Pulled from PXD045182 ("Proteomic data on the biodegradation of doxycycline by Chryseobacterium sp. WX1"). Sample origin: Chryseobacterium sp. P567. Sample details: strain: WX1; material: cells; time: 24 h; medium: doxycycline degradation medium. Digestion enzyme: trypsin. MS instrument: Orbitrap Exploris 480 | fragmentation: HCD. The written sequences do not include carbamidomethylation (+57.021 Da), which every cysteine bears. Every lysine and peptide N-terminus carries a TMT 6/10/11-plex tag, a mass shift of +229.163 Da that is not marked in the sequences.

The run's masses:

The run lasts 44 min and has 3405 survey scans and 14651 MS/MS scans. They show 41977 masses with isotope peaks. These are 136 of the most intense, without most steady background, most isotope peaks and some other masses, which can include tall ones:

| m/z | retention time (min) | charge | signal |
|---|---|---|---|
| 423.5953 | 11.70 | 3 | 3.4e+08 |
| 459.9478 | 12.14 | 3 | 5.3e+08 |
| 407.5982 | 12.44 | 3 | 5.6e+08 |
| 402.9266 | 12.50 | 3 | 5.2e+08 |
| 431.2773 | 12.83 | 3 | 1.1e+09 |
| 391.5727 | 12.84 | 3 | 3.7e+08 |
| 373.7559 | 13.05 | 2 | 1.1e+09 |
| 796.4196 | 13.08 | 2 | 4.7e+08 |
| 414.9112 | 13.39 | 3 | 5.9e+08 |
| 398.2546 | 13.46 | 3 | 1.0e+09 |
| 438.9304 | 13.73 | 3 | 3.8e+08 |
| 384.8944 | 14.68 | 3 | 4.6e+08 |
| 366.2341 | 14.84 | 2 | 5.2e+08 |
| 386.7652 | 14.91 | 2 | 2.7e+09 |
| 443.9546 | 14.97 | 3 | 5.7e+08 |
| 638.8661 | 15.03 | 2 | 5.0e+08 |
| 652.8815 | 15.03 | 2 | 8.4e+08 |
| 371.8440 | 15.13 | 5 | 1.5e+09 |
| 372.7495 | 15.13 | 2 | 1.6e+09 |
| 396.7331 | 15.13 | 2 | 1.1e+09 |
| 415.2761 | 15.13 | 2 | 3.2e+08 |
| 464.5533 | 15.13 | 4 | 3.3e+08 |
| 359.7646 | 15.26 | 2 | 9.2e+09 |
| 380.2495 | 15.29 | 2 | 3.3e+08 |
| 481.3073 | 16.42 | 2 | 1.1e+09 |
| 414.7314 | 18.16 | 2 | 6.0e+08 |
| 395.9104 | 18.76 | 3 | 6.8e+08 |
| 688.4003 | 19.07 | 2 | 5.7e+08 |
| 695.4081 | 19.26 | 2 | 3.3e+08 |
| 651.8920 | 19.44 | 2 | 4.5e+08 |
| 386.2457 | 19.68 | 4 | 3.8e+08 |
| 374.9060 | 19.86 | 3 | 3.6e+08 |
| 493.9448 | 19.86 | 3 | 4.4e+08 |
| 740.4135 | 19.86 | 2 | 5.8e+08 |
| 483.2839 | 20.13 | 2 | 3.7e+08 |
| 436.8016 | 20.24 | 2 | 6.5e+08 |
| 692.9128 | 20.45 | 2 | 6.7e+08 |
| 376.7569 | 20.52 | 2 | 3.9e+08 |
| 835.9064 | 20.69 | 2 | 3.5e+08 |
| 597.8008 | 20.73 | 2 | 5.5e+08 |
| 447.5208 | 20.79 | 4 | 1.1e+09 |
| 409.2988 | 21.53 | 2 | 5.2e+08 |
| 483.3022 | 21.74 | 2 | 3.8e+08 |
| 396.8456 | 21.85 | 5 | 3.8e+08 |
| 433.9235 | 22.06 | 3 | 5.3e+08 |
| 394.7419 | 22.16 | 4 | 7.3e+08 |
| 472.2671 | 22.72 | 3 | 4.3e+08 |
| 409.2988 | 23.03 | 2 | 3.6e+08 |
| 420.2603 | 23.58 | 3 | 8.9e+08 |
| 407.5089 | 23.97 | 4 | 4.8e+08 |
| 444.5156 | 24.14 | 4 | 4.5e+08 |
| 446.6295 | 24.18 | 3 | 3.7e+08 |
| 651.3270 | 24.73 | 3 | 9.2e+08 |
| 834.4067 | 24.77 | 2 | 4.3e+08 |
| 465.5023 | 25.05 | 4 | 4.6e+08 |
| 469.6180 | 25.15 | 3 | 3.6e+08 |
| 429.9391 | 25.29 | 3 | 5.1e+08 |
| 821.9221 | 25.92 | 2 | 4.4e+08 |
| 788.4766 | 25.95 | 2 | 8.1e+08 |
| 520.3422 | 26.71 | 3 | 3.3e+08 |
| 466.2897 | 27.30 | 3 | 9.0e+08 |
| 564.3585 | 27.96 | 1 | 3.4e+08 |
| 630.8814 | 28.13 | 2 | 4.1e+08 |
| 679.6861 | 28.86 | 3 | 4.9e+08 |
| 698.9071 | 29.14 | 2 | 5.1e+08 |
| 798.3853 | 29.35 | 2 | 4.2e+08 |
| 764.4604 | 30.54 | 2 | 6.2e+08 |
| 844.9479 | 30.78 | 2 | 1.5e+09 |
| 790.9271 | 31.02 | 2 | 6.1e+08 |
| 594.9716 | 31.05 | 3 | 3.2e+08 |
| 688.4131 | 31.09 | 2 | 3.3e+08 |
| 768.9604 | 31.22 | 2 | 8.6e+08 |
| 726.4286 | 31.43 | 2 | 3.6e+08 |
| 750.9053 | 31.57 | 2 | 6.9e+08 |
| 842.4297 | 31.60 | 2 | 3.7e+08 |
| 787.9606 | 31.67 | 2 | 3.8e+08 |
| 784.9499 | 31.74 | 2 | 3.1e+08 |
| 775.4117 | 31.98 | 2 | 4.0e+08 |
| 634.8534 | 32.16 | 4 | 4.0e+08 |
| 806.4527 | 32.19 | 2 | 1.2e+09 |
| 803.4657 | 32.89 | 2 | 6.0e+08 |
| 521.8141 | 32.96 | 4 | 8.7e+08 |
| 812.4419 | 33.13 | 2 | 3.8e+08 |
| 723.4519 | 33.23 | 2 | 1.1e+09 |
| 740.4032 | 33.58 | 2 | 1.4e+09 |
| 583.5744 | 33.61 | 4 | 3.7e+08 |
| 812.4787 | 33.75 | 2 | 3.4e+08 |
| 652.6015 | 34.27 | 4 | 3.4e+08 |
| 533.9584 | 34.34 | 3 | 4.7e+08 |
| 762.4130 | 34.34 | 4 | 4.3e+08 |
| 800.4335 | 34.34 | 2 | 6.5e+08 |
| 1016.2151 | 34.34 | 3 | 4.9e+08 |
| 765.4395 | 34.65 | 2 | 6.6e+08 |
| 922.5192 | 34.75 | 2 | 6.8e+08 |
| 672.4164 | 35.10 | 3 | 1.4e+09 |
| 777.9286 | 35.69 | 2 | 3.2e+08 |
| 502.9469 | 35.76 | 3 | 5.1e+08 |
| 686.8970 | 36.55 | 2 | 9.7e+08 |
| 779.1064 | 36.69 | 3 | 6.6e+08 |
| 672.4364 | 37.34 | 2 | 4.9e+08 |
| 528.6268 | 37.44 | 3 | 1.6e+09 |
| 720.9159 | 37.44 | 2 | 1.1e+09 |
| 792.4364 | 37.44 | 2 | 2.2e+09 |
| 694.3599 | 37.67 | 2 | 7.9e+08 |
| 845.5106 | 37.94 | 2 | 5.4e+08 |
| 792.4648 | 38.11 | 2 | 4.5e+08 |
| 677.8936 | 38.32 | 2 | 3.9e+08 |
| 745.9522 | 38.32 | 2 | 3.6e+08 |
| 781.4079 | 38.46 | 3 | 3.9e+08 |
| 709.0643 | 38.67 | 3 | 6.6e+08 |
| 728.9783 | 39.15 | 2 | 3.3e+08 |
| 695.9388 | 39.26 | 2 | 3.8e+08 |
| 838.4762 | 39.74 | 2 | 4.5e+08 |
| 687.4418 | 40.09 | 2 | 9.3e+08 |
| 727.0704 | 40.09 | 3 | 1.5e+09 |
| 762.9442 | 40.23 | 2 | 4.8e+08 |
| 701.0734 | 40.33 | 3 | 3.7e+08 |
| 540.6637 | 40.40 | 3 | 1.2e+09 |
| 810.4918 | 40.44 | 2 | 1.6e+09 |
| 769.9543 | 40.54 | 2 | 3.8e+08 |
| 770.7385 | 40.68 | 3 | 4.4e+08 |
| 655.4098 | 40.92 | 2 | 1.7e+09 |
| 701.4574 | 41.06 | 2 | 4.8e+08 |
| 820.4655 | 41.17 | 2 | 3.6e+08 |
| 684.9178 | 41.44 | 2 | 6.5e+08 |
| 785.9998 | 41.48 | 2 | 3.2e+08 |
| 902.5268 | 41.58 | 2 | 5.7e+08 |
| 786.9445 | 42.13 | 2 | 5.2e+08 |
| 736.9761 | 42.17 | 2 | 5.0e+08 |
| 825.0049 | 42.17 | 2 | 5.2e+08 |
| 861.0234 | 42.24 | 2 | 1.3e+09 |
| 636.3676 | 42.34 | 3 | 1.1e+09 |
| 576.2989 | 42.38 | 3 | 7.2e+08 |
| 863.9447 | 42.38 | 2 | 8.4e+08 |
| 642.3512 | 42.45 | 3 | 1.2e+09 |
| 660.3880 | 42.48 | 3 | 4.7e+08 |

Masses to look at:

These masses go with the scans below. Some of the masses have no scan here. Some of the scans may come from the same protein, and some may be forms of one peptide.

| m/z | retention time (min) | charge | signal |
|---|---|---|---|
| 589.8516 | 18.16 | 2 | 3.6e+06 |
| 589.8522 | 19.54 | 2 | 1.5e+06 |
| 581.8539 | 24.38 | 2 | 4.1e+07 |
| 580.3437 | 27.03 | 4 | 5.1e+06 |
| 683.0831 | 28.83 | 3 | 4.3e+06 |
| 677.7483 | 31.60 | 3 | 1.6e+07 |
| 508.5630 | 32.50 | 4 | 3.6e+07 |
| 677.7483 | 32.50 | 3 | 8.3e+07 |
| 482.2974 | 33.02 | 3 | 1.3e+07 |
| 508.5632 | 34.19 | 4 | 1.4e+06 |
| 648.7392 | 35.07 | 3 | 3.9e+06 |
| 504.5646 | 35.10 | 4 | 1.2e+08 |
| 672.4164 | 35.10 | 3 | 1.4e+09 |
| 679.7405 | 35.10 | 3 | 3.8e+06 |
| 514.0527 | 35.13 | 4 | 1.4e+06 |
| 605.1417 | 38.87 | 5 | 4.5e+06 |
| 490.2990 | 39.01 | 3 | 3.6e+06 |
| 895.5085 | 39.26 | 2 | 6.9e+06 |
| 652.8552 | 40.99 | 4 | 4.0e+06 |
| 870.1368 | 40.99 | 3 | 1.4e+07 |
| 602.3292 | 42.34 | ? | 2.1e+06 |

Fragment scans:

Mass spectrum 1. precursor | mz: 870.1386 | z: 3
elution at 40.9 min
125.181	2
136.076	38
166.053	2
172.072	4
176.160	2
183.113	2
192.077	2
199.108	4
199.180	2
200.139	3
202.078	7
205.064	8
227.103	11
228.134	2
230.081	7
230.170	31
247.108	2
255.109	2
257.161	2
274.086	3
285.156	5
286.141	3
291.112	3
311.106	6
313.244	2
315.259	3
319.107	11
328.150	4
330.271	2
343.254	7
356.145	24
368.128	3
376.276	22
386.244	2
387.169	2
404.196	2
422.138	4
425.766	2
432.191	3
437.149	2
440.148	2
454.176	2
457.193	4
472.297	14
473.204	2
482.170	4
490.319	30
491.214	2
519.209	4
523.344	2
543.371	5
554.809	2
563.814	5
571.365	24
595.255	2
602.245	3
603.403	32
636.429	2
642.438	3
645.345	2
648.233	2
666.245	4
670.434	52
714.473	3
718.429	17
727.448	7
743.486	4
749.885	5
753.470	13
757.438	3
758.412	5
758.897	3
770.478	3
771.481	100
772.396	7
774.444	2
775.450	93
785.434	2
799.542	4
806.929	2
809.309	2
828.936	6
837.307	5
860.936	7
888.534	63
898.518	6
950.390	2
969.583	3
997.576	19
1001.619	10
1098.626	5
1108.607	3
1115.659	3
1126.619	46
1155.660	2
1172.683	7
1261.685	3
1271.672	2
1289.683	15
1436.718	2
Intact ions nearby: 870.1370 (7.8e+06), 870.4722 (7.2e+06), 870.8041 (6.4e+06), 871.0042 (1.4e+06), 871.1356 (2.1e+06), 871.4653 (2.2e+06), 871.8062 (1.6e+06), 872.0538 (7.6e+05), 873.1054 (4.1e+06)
What each peak is: 376.276 y1, 490.319 y2, 603.403 y3, 718.429 y4, 775.450 y5, 888.534 y6, 1001.619 y7, 1115.659 y8, 1172.683 y9, 343.254 b1, 472.297 b2, 571.365 b3, 670.434 b4, 771.481 b5, 997.576 b7, 1126.619 b8, 1289.683 b9, 1436.718 b10, 757.438 y5-18, 1098.626 y8-17, 1155.660 y9-17, 753.470 b5-18, 1108.607 b8-18, 1271.672 b9-18, 315.259 a1, 543.371 a3, 642.438 a4, 743.486 a5, 969.583 a7, 1261.685 a9, 172.072 internal GN, 199.108 internal TP, 200.139 internal NI-28, 205.064 internal M(+15.99)G, 227.103 internal PE, 228.134 internal NI, 285.156 internal GNI, 286.141 internal IGD, 311.106 internal YM(+15.99), 319.107 internal M(+15.99)GN, 328.150 internal TPE, 356.145 internal PEE, 368.128 internal YM(+15.99)G, 422.138 internal EYM(+15.99)-18, 432.191 internal M(+15.99)GNI, 440.148 internal EYM(+15.99), 457.193 internal TPEE, 482.170 internal YM(+15.99)GN, 519.209 internal PEEY, 666.245 internal PEEYM(+15.99), 136.076 imm(Y), 230.170 cleaved tag
Best candidate: LEVVTPEEYM(+15.99)GNIIGDLNK
Confidence in the match: almost certain
Could also be: n/a
Source protein: Elongation factor G (fusA, A0A411DNN3, Chryseobacterium indologenes)

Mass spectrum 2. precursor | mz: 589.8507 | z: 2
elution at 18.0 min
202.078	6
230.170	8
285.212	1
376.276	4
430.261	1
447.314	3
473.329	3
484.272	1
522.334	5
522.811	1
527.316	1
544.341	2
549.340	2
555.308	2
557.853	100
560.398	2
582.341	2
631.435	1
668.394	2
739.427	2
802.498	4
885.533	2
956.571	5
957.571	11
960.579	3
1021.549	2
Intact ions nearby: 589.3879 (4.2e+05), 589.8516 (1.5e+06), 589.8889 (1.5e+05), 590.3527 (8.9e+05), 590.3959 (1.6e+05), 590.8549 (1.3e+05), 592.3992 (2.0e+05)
What each peak is: 376.276 y1, 447.314 y2, 560.398 y3, 631.435 y4, 802.498 y6, 484.272 b3-64, 555.308 b4-64, 668.394 b5-64, 739.427 b6-64, 557.853 precursor-64(2+), 230.170 cleaved tag
Best candidate: M(+15.99)GNALAK
Confidence in the match: highly likely
Could also be: n/a
Source protein: Elongation factor G (fusA, A0A411DNN3, Chryseobacterium indologenes)

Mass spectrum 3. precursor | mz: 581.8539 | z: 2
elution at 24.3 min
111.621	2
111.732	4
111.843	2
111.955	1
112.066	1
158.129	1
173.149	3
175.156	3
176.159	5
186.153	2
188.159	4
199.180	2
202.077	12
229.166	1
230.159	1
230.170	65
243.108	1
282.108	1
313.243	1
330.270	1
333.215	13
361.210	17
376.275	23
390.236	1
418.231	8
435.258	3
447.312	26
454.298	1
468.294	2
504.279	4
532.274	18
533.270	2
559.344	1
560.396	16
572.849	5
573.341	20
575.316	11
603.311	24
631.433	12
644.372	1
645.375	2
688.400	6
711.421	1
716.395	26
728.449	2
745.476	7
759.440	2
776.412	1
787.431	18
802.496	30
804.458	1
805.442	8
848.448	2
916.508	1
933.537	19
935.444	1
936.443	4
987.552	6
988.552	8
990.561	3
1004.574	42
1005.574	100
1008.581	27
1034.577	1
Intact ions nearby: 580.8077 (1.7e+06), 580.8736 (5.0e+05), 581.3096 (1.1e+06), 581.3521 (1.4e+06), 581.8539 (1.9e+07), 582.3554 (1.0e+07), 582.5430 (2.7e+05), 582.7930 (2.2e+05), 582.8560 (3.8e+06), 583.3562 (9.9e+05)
Compared with scan 2, this peptide measures about 15.99 Da lighter. The peaks in common include that scan's y1, y2, y3, y4 and y6.
What each peak is: 376.275 y1, 447.312 y2, 560.396 y3, 631.433 y4, 745.476 y5, 802.496 y6, 361.210 b1, 418.231 b2, 532.274 b3, 603.311 b4, 716.395 b5, 787.431 b6, 728.449 y5-17, 333.215 a1, 390.236 a2, 504.279 a3, 575.316 a4, 688.400 a5, 759.440 a6, 572.849 precursor-18(2+), 573.341 precursor-17(2+), 243.108 internal GNA, 230.170 cleaved tag
Best candidate: MGNALAK
Confidence in the match: almost certain
Could also be: n/a
Source protein: Elongation factor G (fusA, A0A411DNN3, Chryseobacterium indologenes)

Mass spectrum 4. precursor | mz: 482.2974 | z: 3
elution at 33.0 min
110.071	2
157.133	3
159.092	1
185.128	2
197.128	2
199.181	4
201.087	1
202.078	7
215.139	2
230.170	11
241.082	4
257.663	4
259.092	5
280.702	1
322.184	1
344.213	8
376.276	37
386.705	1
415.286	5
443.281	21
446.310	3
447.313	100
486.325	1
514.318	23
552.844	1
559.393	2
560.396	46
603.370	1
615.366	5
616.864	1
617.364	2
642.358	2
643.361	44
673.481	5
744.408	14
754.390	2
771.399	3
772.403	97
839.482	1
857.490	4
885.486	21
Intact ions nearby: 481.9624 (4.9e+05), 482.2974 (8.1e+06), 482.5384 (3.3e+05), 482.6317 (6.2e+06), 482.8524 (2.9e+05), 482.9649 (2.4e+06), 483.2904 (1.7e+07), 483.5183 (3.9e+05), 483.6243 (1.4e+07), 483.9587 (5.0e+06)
What each peak is: 376.276 y1, 447.313 y2, 560.396 y3, 280.702 y3(2+), 673.481 y4, 344.213 b1, 443.281 b2, 514.318 b3, 643.361 b4, 772.403 b5, 885.486 b6, 754.390 b5-18, 415.286 a2, 486.325 a3, 615.366 a4, 744.408 a5, 857.490 a6, 157.133 internal IA-28, 185.128 internal IA, 201.087 internal AE, 241.082 internal EE-18, 259.092 internal EE, 230.170 cleaved tag
Best candidate: NVAEEIIAK
Confidence in the match: almost certain
Could also be: n/a
Source protein: Elongation factor G (fusA, A0A411DNN3, Chryseobacterium indologenes)

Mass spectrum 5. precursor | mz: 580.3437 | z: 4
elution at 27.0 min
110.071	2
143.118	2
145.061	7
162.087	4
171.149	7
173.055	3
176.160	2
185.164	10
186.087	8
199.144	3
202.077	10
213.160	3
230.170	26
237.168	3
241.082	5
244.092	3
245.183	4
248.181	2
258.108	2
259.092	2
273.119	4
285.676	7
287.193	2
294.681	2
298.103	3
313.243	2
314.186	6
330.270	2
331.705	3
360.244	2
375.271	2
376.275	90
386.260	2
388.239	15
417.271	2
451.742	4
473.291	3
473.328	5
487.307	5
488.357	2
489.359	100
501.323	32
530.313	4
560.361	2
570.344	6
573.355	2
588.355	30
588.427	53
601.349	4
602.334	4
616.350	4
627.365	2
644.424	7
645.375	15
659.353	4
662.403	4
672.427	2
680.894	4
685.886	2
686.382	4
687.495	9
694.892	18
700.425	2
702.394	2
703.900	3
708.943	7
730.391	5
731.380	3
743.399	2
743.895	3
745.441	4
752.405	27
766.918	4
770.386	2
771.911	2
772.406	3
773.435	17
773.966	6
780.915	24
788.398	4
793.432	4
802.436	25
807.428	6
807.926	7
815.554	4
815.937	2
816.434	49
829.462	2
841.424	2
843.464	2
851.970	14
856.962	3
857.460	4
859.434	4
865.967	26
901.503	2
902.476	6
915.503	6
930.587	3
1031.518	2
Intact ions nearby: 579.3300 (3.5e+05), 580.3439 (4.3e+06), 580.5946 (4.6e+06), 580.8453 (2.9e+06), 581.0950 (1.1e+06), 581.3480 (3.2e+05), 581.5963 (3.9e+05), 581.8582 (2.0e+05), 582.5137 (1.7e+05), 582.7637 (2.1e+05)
What each peak is: 376.275 y1, 489.359 y2, 245.183 y2(2+), 588.427 y3, 687.495 y4, 815.554 y6, 930.587 y7, 644.424 y8(2+), 708.943 y9(2+), 287.193 b1, 388.239 b2, 501.323 b3, 588.355 b4, 645.375 b5, 773.435 b6, 902.476 b7, 1031.518 b8, 694.892 b9(2+), 752.405 b10(2+), 780.915 b11(2+), 816.434 b12(2+), 865.967 b13(2+), 915.503 b14(2+), 700.425 y9-17(2+), 570.344 b4-18, 627.365 b5-18, 685.886 b9-18(2+), 686.382 b9-17(2+), 743.399 b10-18(2+), 743.895 b10-17(2+), 771.911 b11-18(2+), 772.406 b11-17(2+), 807.428 b12-18(2+), 807.926 b12-17(2+), 856.962 b13-18(2+), 857.460 b13-17(2+), 360.244 a2, 473.328 a3, 560.361 a4, 745.441 a6, 145.061 internal SG, 171.149 internal VV-28, 173.055 internal N(+0.98)G, 185.164 internal VI-28, 186.087 internal GQ, 199.144 internal VV, 213.160 internal VI, 241.082 internal EE-18, 244.092 internal N(+0.98)GA, 258.108 internal QE, 259.092 internal EE, 273.119 internal SGQ, 473.291 internal KN(+0.98), 487.307 internal EK, 530.313 internal KN(+0.98)G, 601.349 internal KN(+0.98)GA, 602.334 internal EKN(+0.98), 616.350 internal EEK, 659.353 internal EKN(+0.98)G, 731.380 internal EEKN(+0.98), 230.170 cleaved tag
Best candidate: GTISGQEEKN(+0.98)GAVVIK
Confidence in the match: almost certain
Could also be: n/a
Source protein: Elongation factor G (fusA, A0A411DNN3, Chryseobacterium indologenes)

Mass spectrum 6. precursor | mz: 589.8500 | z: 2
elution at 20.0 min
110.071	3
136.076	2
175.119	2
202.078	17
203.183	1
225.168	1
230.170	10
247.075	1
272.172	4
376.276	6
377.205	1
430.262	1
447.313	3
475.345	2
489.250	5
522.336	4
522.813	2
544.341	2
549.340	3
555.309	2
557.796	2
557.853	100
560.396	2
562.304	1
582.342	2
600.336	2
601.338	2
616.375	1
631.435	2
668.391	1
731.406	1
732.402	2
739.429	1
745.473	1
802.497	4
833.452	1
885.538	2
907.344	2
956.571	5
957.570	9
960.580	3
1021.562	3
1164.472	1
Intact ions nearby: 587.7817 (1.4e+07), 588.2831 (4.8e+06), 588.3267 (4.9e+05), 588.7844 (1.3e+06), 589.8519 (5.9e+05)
The same precursor as scan 2, but 2 min later. Recurring here: scan 2's y1, y2, y3, y4 and y6.
What each peak is: 376.276 y1, 447.313 y2, 560.396 y3, 631.435 y4, 745.473 y5, 802.497 y6, 377.205 b1, 555.309 b4-64, 668.391 b5-64, 739.429 b6-64, 557.853 precursor-64(2+), 230.170 cleaved tag
Best candidate: M(+15.99)GNALAK
Confidence in the match: highly likely
Could also be: n/a
Source protein: Elongation factor G (fusA, A0A411DNN3, Chryseobacterium indologenes)

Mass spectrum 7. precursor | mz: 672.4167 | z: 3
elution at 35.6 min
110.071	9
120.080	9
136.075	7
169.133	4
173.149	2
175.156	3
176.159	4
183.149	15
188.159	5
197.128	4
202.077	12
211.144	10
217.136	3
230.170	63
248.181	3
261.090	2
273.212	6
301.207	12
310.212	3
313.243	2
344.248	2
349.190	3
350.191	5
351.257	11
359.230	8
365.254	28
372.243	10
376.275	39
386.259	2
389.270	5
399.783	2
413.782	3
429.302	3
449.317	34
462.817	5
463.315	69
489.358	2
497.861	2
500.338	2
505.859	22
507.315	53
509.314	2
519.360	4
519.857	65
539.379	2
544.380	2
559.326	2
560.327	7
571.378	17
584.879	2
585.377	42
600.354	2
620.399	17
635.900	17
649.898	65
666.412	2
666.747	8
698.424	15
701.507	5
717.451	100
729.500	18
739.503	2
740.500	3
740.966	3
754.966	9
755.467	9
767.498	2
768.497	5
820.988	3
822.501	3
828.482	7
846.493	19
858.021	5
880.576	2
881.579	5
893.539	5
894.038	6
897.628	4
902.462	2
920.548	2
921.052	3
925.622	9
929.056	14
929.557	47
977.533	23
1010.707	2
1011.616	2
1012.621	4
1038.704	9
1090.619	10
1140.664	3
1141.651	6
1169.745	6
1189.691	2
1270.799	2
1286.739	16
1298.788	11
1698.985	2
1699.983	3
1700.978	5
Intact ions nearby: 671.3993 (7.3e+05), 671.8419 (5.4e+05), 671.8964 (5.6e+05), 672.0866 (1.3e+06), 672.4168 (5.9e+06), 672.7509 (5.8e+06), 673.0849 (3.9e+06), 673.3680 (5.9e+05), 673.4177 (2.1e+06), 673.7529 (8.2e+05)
What each peak is: 376.275 y1, 507.315 y2, 620.399 y3, 717.451 y4, 359.230 y4(2+), 846.493 y5, 977.533 y6, 1090.619 y7, 1189.691 y8, 1286.739 y9, 822.501 y10(2+), 858.021 y11(2+), 301.207 b1, 372.243 b2, 729.500 b3, 365.254 b3(2+), 413.782 b4(2+), 925.622 b5, 463.315 b5(2+), 1038.704 b6, 519.857 b6(2+), 1169.745 b7, 585.377 b7(2+), 1298.788 b8, 649.898 b8(2+), 698.424 b9(2+), 754.966 b10(2+), 828.482 y5-18, 273.212 a1, 344.248 a2, 701.507 a3, 897.628 a5, 1010.707 a6, 1270.799 a8, 666.412 precursor-18(3+), 169.133 internal PV-28, 183.149 internal PI-28, 197.128 internal PV, 211.144 internal PI, 261.090 internal ME, 310.212 internal PVI, 429.302 internal AK, 230.170 cleaved tag, 755.467 b10(2+) M+1
Best candidate: AAKPVIMEPIMK
Confidence in the match: almost certain
Could also be: n/a
Source protein: Elongation factor G (fusA, A0A411DNN3, Chryseobacterium indologenes)

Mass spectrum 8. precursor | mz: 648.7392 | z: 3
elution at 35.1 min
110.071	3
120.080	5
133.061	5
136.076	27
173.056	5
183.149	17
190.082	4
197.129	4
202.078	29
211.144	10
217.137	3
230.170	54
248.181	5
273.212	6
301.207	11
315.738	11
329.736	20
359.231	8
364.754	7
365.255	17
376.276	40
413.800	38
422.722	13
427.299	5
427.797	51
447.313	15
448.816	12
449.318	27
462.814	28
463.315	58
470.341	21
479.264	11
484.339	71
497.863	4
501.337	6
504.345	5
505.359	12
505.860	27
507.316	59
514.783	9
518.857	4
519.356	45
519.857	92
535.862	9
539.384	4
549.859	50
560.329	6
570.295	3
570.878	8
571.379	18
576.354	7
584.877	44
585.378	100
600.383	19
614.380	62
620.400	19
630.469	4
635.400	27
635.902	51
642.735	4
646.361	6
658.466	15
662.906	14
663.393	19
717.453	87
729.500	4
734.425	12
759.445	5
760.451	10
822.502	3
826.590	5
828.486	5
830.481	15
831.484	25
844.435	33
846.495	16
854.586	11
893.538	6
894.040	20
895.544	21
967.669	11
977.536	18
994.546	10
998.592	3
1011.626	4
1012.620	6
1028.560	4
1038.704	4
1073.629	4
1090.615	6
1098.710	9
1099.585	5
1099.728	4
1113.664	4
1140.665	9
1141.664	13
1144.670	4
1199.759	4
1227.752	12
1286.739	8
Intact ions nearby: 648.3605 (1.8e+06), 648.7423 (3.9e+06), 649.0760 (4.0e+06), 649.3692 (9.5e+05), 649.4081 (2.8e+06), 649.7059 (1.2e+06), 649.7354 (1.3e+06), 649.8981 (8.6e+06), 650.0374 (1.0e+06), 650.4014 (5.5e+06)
Compared with scan 7, this peptide measures about 71.03 Da lighter. Recurring here: scan 7's y3, y4, y4(2+), y5, y6, y7, y9 and y10(2+). Moved by the same mass, divided by the ion's charge: that scan's b3 to 658.466 (b2 here), b3(2+) to 329.736 (b2(2+) here), b5 to 854.586 (b4 here), b5(2+) to 427.797 (b4(2+) here), b6 to 967.669 (b5 here).
What each peak is: 376.276 y1, 507.316 y2, 620.400 y3, 717.453 y4, 359.231 y4(2+), 846.495 y5, 977.536 y6, 1090.615 y7, 1286.739 y9, 822.502 y10(2+), 301.207 b1, 658.466 b2, 329.736 b2(2+), 854.586 b4, 427.797 b4(2+), 967.669 b5, 484.339 b5(2+), 1098.710 b6, 549.859 b6(2+), 1227.752 b7, 614.380 b7(2+), 662.906 b8(2+), 828.486 y5-18, 273.212 a1, 630.469 a2, 826.590 a4, 1199.759 a7, 642.735 precursor-18(3+), 570.295 internal PVIME, 230.170 cleaved tag
Best candidate: AKPVIMEPIMK
Confidence in the match: almost certain
Could also be: n/a
Source protein: Elongation factor G (fusA, A0A411DNN3, Chryseobacterium indologenes)

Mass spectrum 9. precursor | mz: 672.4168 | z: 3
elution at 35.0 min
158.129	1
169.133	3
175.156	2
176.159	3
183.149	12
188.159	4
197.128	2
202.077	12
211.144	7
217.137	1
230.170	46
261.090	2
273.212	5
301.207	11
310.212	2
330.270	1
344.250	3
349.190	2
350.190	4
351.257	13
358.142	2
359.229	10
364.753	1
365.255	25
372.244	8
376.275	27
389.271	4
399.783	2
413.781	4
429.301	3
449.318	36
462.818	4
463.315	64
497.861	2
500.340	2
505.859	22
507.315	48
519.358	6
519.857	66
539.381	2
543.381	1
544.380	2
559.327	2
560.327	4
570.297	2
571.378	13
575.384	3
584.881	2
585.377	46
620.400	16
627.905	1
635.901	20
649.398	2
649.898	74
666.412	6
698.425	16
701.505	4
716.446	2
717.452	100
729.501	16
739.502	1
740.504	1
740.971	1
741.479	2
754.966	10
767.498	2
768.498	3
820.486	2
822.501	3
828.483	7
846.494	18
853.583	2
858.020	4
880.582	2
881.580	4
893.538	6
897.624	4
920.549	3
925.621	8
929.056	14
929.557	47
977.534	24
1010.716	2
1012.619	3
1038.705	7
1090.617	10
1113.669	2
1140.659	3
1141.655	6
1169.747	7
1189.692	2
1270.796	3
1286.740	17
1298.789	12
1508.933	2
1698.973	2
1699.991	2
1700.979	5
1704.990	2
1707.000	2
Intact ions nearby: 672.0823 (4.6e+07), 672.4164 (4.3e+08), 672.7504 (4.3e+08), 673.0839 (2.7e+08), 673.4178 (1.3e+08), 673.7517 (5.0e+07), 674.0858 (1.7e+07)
The same precursor as scan 7. Shared peaks include that scan's y4(2+), y5, y6, y7, y8, y9, y10(2+) and y11(2+).
What each peak is: 376.275 y1, 507.315 y2, 620.400 y3, 717.452 y4, 359.229 y4(2+), 846.494 y5, 977.534 y6, 1090.617 y7, 1189.692 y8, 1286.740 y9, 822.501 y10(2+), 858.020 y11(2+), 301.207 b1, 372.244 b2, 729.501 b3, 365.255 b3(2+), 413.781 b4(2+), 925.621 b5, 463.315 b5(2+), 1038.705 b6, 519.857 b6(2+), 1169.747 b7, 585.377 b7(2+), 1298.789 b8, 649.898 b8(2+), 698.425 b9(2+), 1508.933 b10, 754.966 b10(2+), 820.486 b11(2+), 828.483 y5-18, 273.212 a1, 344.250 a2, 701.505 a3, 897.624 a5, 1010.716 a6, 1270.796 a8, 666.412 precursor-18(3+), 169.133 internal PV-28, 183.149 internal PI-28, 197.128 internal PV, 211.144 internal PI, 261.090 internal ME, 310.212 internal PVI, 358.142 internal MEP, 429.301 internal AK, 570.297 internal PVIME, 230.170 cleaved tag
Best candidate: AAKPVIMEPIMK
Confidence in the match: almost certain
Could also be: n/a
Source protein: Elongation factor G (fusA, A0A411DNN3, Chryseobacterium indologenes)

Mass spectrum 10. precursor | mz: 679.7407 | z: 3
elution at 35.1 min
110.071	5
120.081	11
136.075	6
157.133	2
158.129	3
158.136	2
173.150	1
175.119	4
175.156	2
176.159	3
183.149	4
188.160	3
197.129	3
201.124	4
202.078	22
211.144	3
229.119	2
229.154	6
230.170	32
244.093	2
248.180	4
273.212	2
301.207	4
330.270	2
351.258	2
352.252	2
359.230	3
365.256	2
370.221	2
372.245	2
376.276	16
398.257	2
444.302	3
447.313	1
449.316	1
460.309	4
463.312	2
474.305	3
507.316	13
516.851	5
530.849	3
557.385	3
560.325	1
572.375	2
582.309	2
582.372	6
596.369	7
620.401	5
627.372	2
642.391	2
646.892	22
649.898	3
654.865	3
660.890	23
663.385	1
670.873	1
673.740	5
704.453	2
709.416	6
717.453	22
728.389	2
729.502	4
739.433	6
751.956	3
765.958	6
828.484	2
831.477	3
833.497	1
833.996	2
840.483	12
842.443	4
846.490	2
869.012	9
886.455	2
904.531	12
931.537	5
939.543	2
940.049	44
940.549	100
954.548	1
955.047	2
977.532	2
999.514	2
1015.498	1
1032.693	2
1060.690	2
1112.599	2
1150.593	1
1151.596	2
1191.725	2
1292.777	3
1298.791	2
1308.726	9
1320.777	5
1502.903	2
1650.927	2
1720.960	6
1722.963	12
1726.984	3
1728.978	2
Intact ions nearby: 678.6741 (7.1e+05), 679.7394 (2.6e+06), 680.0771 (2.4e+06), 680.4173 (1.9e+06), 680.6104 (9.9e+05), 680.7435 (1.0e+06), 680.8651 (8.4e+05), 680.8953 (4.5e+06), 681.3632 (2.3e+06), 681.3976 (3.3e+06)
What each peak is: none
Best candidate: unassigned

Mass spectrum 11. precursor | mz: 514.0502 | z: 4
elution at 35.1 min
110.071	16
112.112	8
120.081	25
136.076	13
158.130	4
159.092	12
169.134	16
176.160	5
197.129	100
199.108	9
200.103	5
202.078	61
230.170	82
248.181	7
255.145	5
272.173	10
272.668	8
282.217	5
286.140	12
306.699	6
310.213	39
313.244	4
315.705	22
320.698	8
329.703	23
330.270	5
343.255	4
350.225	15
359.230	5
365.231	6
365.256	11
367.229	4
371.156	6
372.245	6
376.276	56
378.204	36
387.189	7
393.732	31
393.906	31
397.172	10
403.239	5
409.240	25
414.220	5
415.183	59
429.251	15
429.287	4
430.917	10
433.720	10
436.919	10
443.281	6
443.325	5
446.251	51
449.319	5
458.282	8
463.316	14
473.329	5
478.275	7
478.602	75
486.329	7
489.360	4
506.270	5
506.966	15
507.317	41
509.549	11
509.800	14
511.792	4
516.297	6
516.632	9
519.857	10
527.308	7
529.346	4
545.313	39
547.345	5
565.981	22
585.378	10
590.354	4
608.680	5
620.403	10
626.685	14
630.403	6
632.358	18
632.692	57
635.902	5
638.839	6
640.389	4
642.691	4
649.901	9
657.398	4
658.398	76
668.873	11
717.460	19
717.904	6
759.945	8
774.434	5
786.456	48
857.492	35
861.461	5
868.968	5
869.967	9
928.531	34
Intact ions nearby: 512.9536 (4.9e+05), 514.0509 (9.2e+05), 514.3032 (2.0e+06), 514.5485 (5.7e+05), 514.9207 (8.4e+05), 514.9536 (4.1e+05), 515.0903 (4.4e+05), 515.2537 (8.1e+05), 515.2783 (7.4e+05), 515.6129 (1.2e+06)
What each peak is: 376.276 y1, 507.317 y2, 620.403 y3, 717.460 y4, 359.230 y4(2+), 372.245 b2, 365.256 b3(2+), 463.316 b5(2+), 519.857 b6(2+), 585.378 b7(2+), 668.873 b8(2+), 433.720 y5-18(2+), 509.549 precursor-18(4+), 509.800 precursor-17(4+), 230.170 cleaved tag
Best candidate: AAKPVIMEPIMK + a calcium ion in place of two protons (+37.947 Da) (site open)
Confidence in the match: about even
Could also be: n/a
Source protein: Elongation factor G (fusA, A0A411DNN3, Chryseobacterium indologenes), if the peptide is right

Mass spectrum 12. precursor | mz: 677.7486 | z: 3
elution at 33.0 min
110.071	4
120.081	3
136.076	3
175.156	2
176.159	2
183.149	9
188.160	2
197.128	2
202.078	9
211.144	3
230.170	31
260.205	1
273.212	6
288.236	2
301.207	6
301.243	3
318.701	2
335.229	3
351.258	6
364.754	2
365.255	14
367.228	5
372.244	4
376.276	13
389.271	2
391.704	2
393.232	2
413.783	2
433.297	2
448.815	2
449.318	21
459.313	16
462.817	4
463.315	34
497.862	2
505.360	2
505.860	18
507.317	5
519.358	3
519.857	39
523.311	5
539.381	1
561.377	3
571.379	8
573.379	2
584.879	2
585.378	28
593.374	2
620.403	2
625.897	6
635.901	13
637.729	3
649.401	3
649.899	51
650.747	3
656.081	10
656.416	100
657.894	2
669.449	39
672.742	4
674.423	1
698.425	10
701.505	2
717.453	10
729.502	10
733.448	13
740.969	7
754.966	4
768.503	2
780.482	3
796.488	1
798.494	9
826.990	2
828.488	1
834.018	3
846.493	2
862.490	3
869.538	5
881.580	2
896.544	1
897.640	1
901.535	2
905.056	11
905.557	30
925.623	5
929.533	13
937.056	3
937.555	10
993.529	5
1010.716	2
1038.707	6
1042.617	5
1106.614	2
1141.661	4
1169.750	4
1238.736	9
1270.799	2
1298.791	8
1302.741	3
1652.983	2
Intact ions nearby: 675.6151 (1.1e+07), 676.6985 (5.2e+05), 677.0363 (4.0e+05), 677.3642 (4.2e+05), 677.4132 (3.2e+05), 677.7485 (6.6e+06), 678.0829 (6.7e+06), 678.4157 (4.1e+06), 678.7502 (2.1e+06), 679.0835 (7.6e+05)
Compared with scan 9, the neutral mass is about 16.00 Da heavier. The peaks in common include that scan's b6(2+), b7, b7(2+), b8, b8(2+), b9(2+), b10(2+) and y1. Moved by the same mass, divided by the ion's charge: scan 9's b11(2+) to 828.488, y2 to 523.311, y4 to 733.448, y4(2+) to 367.228, y5 to 862.490.
What each peak is: 376.276 y1, 523.311 y2, 318.701 y3(2+), 733.448 y4, 367.228 y4(2+), 862.490 y5, 993.529 y6, 1106.614 y7, 1302.741 y9, 301.207 b1, 372.244 b2, 729.502 b3, 365.255 b3(2+), 413.783 b4(2+), 925.623 b5, 463.315 b5(2+), 1038.707 b6, 519.857 b6(2+), 1169.750 b7, 585.378 b7(2+), 1298.791 b8, 649.899 b8(2+), 698.425 b9(2+), 754.966 b10(2+), 828.488 b11(2+), 459.313 y2-64, 669.449 y4-64, 335.229 y4-64(2+), 798.494 y5-64, 929.533 y6-64, 1042.617 y7-64, 1238.736 y9-64, 273.212 a1, 701.505 a3, 1010.716 a6, 1270.799 a8, 656.416 precursor-64(3+), 230.170 cleaved tag
Best candidate: AAKPVIMEPIM(+15.99)K
Confidence in the match: almost certain
Could also be: n/a
Source protein: Elongation factor G (fusA, A0A411DNN3, Chryseobacterium indologenes)

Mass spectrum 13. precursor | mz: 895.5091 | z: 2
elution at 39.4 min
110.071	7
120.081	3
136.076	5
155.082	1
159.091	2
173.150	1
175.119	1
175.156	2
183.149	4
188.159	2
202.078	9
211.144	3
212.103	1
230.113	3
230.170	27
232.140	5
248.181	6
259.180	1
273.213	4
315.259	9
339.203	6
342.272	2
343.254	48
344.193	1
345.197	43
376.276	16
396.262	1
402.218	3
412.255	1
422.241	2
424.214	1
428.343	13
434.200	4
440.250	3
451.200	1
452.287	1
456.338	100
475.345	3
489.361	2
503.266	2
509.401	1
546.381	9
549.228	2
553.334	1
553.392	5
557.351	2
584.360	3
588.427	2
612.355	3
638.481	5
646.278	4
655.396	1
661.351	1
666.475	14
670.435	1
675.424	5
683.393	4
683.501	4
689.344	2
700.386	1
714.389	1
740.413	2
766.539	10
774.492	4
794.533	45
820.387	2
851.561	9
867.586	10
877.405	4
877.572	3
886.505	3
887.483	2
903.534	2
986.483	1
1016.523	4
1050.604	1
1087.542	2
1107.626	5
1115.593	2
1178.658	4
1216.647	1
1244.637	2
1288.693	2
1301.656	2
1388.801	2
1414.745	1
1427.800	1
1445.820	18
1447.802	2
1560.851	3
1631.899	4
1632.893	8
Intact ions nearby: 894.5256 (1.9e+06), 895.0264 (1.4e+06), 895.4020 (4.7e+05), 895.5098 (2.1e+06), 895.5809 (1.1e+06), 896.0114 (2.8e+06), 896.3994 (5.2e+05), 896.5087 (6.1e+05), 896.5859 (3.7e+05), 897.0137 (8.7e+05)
What each peak is: 376.276 y1, 489.361 y2, 546.381 y3, 675.424 y4, 774.492 y5, 903.534 y6, 1050.604 y7, 1107.626 y8, 1178.658 y9, 1388.801 y11, 1445.820 y12, 345.197 b1, 402.218 b2, 612.355 b4, 683.393 b5, 740.413 b6, 887.483 b7, 1016.523 b8, 1115.593 b9, 1244.637 b10, 1301.656 b11, 1414.745 b12, 1427.800 y12-18, 584.360 a4, 655.396 a5, 1216.647 a10, 886.505 precursor-18(2+), 339.203 internal GPLA, 120.081 imm(F), 230.170 cleaved tag
Best candidate: N(+0.98)GPLAGFEVEGIK
Confidence in the match: almost certain
Could also be: n/a
Source protein: Elongation factor G (fusA, A0A411DNN3, Chryseobacterium indologenes)

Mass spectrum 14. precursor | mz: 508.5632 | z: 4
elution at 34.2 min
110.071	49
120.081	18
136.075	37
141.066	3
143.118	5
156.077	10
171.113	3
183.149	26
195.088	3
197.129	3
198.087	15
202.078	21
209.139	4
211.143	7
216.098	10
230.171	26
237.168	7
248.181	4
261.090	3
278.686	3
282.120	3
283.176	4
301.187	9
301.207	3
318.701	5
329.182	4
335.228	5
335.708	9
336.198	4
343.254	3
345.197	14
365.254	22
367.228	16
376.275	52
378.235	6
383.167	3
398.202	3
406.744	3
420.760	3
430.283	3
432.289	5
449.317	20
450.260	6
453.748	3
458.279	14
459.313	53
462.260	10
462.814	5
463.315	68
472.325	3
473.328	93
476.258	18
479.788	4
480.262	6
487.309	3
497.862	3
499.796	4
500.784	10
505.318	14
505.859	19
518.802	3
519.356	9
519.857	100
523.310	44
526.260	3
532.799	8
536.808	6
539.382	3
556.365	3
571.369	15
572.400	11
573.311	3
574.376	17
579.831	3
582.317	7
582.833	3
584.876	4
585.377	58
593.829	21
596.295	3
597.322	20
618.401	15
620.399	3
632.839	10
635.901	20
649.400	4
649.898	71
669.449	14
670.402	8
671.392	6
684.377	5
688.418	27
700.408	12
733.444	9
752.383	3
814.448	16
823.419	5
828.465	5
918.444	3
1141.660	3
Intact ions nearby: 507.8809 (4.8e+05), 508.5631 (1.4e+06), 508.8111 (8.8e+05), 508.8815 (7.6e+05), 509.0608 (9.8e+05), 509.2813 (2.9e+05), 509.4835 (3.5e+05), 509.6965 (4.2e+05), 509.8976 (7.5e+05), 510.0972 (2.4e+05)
The same neutral mass as scan 12, at another charge. Recurring here: that scan's b6(2+), b7(2+), b8(2+), y1, y2, y3(2+), y4 and y4(2+).
What each peak is: 376.275 y1, 523.310 y2, 318.701 y3(2+), 733.444 y4, 367.228 y4(2+), 301.207 b1, 365.254 b3(2+), 463.315 b5(2+), 519.857 b6(2+), 585.377 b7(2+), 649.898 b8(2+), 459.313 y2-64, 572.400 y3-64, 669.449 y4-64, 335.228 y4-64(2+), 230.171 cleaved tag
Best candidate: AAKPVIMEPIM(+15.99)K
Confidence in the match: almost certain
Could also be: n/a
Source protein: Elongation factor G (fusA, A0A411DNN3, Chryseobacterium indologenes)

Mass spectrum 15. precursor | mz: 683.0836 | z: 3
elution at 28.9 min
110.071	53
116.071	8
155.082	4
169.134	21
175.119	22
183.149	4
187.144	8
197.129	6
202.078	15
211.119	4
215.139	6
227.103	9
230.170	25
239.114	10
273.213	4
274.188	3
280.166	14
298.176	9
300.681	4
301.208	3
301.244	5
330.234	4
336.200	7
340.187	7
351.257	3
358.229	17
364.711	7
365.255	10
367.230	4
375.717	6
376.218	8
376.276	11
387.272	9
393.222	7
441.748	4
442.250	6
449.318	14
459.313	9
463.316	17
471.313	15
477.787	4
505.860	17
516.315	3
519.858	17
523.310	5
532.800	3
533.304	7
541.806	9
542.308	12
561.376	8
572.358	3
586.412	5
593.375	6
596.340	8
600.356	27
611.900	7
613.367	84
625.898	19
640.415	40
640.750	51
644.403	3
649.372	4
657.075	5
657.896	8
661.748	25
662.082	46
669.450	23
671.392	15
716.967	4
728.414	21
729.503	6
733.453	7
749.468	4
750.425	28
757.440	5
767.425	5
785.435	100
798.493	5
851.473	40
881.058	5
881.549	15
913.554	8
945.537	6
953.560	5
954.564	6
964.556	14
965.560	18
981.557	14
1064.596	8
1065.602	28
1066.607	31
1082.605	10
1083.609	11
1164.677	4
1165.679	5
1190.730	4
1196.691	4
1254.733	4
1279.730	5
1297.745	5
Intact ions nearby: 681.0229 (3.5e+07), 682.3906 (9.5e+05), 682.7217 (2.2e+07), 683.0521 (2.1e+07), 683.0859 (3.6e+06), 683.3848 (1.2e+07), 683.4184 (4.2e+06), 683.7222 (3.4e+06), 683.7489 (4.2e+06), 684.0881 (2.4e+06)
Relative to scan 12, this peptide measures about 16.01 Da heavier. The peaks in common include that scan's b3, b3(2+), b5(2+), b6(2+), y1, y2, y4 and y4(2+). Shifted by that mass, divided by the ion's charge: scan 12's b7(2+) to 593.375, b8(2+) to 657.896.
What each peak is: 376.276 y1, 523.310 y2, 733.453 y4, 367.230 y4(2+), 301.208 b1, 729.503 b3, 365.255 b3(2+), 463.316 b5(2+), 519.858 b6(2+), 593.375 b7(2+), 657.896 b8(2+), 459.313 y2-64, 669.450 y4-64, 798.493 y5-64, 1254.733 y9-64, 273.213 a1, 661.748 precursor-64(3+), 230.170 cleaved tag, 662.082 precursor-64(3+) M+1
Best candidate: AAKPVIM(+15.99)EPIM(+15.99)K
Confidence in the match: highly likely
Could also be: n/a
Source protein: Elongation factor G (fusA, A0A411DNN3, Chryseobacterium indologenes)
Likely co-fragmented peptide: QIEAGGPVTITHPEIVR (3+), giving 175.119 y1, 274.188 y2, 387.272 y3, 471.313 b2, 516.315 y4, 600.356 b3, 613.367 y5, 671.392 b4, 728.414 b5, 750.425 y6, 785.435 b6, 851.473 y7, 964.556 y8, 981.557 b8, 1065.602 y9, 1082.605 b9, 1164.677 y10

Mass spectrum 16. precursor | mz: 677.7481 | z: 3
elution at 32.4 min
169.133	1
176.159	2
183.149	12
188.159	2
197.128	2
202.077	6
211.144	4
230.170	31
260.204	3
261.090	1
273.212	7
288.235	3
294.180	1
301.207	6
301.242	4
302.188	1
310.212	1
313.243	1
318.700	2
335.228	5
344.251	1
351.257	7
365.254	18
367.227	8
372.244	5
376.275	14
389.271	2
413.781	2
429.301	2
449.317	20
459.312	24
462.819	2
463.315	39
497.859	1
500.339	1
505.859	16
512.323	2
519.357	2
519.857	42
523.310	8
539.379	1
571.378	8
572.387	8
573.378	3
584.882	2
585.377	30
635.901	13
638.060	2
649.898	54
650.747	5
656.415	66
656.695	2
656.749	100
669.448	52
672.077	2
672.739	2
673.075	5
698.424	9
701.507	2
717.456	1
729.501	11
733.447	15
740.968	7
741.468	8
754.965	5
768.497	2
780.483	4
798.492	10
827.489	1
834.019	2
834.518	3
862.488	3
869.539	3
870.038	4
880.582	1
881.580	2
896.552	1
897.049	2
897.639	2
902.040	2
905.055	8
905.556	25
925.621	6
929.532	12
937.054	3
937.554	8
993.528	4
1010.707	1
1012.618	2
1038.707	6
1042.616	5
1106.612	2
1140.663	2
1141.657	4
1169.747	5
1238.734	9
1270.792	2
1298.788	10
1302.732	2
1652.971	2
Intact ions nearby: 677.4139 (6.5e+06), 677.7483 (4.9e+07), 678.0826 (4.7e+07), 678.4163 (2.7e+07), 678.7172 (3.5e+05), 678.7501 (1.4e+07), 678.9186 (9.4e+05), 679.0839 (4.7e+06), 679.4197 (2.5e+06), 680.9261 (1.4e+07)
The same neutral mass as scan 14, at another charge, but 2 min earlier. Recurring here: that scan's b6(2+), b7(2+), b8(2+), y1, y2, y3(2+), y4 and y4(2+).
What each peak is: 376.275 y1, 523.310 y2, 318.700 y3(2+), 733.447 y4, 367.227 y4(2+), 862.488 y5, 993.528 y6, 1106.612 y7, 1302.732 y9, 301.207 b1, 372.244 b2, 729.501 b3, 365.254 b3(2+), 413.781 b4(2+), 925.621 b5, 463.315 b5(2+), 1038.707 b6, 519.857 b6(2+), 1169.747 b7, 585.377 b7(2+), 1298.788 b8, 649.898 b8(2+), 698.424 b9(2+), 754.965 b10(2+), 459.312 y2-64, 669.448 y4-64, 335.228 y4-64(2+), 798.492 y5-64, 929.532 y6-64, 1042.616 y7-64, 1238.734 y9-64, 273.212 a1, 344.251 a2, 701.507 a3, 1010.707 a6, 1270.792 a8, 656.415 precursor-64(3+), 672.077 precursor-17(3+), 310.212 internal PVI, 230.170 cleaved tag, 656.749 precursor-64(3+) M+1
Best candidate: AAKPVIMEPIM(+15.99)K
Confidence in the match: almost certain
Could also be: n/a
Source protein: Elongation factor G (fusA, A0A411DNN3, Chryseobacterium indologenes)

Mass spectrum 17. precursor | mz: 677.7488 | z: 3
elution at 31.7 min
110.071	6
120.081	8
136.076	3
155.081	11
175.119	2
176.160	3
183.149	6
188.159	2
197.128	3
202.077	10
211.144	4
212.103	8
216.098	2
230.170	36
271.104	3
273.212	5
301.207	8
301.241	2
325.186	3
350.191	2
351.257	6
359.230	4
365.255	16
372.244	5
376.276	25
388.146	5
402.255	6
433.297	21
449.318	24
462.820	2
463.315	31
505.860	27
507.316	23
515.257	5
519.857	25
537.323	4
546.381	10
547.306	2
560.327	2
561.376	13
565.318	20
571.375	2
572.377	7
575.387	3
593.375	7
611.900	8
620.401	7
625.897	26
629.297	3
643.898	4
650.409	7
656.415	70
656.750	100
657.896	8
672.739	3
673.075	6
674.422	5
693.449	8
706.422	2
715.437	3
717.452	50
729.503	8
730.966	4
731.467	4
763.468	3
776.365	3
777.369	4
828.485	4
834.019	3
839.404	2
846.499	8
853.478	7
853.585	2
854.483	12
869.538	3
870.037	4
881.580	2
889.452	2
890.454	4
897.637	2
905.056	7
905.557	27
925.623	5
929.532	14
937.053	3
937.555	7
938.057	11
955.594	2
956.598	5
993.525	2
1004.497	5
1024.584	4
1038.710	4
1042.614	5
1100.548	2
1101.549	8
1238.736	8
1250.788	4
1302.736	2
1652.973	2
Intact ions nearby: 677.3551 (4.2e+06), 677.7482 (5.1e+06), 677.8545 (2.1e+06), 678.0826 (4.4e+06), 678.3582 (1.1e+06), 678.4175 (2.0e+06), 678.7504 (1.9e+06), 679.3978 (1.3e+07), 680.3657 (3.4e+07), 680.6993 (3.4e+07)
The same precursor as scan 12. A modification may sit on another residue here, which would move the fragments between the two sites. Recurring here: scan 12's b5, b5(2+), b6, b6(2+), b11(2+), y1, y6 and y9.
What each peak is: 376.276 y1, 507.316 y2, 620.401 y3, 717.452 y4, 359.230 y4(2+), 846.499 y5, 993.525 y6, 1302.736 y9, 301.207 b1, 372.244 b2, 729.503 b3, 365.255 b3(2+), 925.623 b5, 463.315 b5(2+), 1038.710 b6, 519.857 b6(2+), 593.375 b7(2+), 657.896 b8(2+), 706.422 b9(2+), 828.485 b11(2+), 929.532 y6-64, 1042.614 y7-64, 1238.736 y9-64, 1250.788 b8-64, 273.212 a1, 656.415 precursor-64(3+), 230.170 cleaved tag, 656.750 precursor-64(3+) M+1
Best candidate: AAKPVIM(+15.99)EPIMK
Confidence in the match: almost certain
Could also be: n/a
Source protein: Elongation factor G (fusA, A0A411DNN3, Chryseobacterium indologenes)

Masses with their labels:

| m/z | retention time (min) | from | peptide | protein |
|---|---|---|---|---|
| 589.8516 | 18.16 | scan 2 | M(+15.99)GNALAK | fusA |
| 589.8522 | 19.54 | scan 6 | M(+15.99)GNALAK | fusA |
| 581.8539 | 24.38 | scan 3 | MGNALAK | fusA |
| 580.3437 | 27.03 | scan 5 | GTISGQEEKN(+0.98)GAVVIK | fusA |
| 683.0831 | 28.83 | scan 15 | AAKPVIM(+15.99)EPIM(+15.99)K | fusA |
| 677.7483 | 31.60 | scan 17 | AAKPVIM(+15.99)EPIMK | fusA |
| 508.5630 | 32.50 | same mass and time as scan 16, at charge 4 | AAKPVIMEPIM(+15.99)K | fusA |
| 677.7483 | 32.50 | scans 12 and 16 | AAKPVIMEPIM(+15.99)K | fusA |
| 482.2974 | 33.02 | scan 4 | NVAEEIIAK | fusA |
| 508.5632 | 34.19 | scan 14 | AAKPVIMEPIM(+15.99)K | fusA |
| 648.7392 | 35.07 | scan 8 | AKPVIMEPIMK | fusA |
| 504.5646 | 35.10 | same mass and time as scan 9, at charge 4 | AAKPVIMEPIMK | fusA |
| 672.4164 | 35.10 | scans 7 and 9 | AAKPVIMEPIMK | fusA |
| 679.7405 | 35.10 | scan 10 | not assigned | - |
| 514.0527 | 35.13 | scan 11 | AAKPVIMEPIMK plus a calcium ion in place of two protons (+37.947 Da), site not determined (only a guess) | fusA, if the peptide is right |
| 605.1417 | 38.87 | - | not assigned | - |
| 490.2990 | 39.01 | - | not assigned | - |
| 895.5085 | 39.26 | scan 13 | N(+0.98)GPLAGFEVEGIK | fusA |
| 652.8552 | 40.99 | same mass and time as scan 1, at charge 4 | LEVVTPEEYM(+15.99)GNIIGDLNK | fusA |
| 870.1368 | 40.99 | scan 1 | LEVVTPEEYM(+15.99)GNIIGDLNK | fusA |
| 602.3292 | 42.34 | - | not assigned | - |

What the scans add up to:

- Scans 1, 2, 3, 4, 5, 6, 7, 8, 9, 12, 13, 14, 15, 16 and 17: 7 peptides of Elongation factor G (fusA, A0A411DNN3, Chryseobacterium indologenes). These scans cover residues 435-441, 564-576, 608-638, 641-656 and 694-702 of its 705 residues. Scan 11 may belong here too.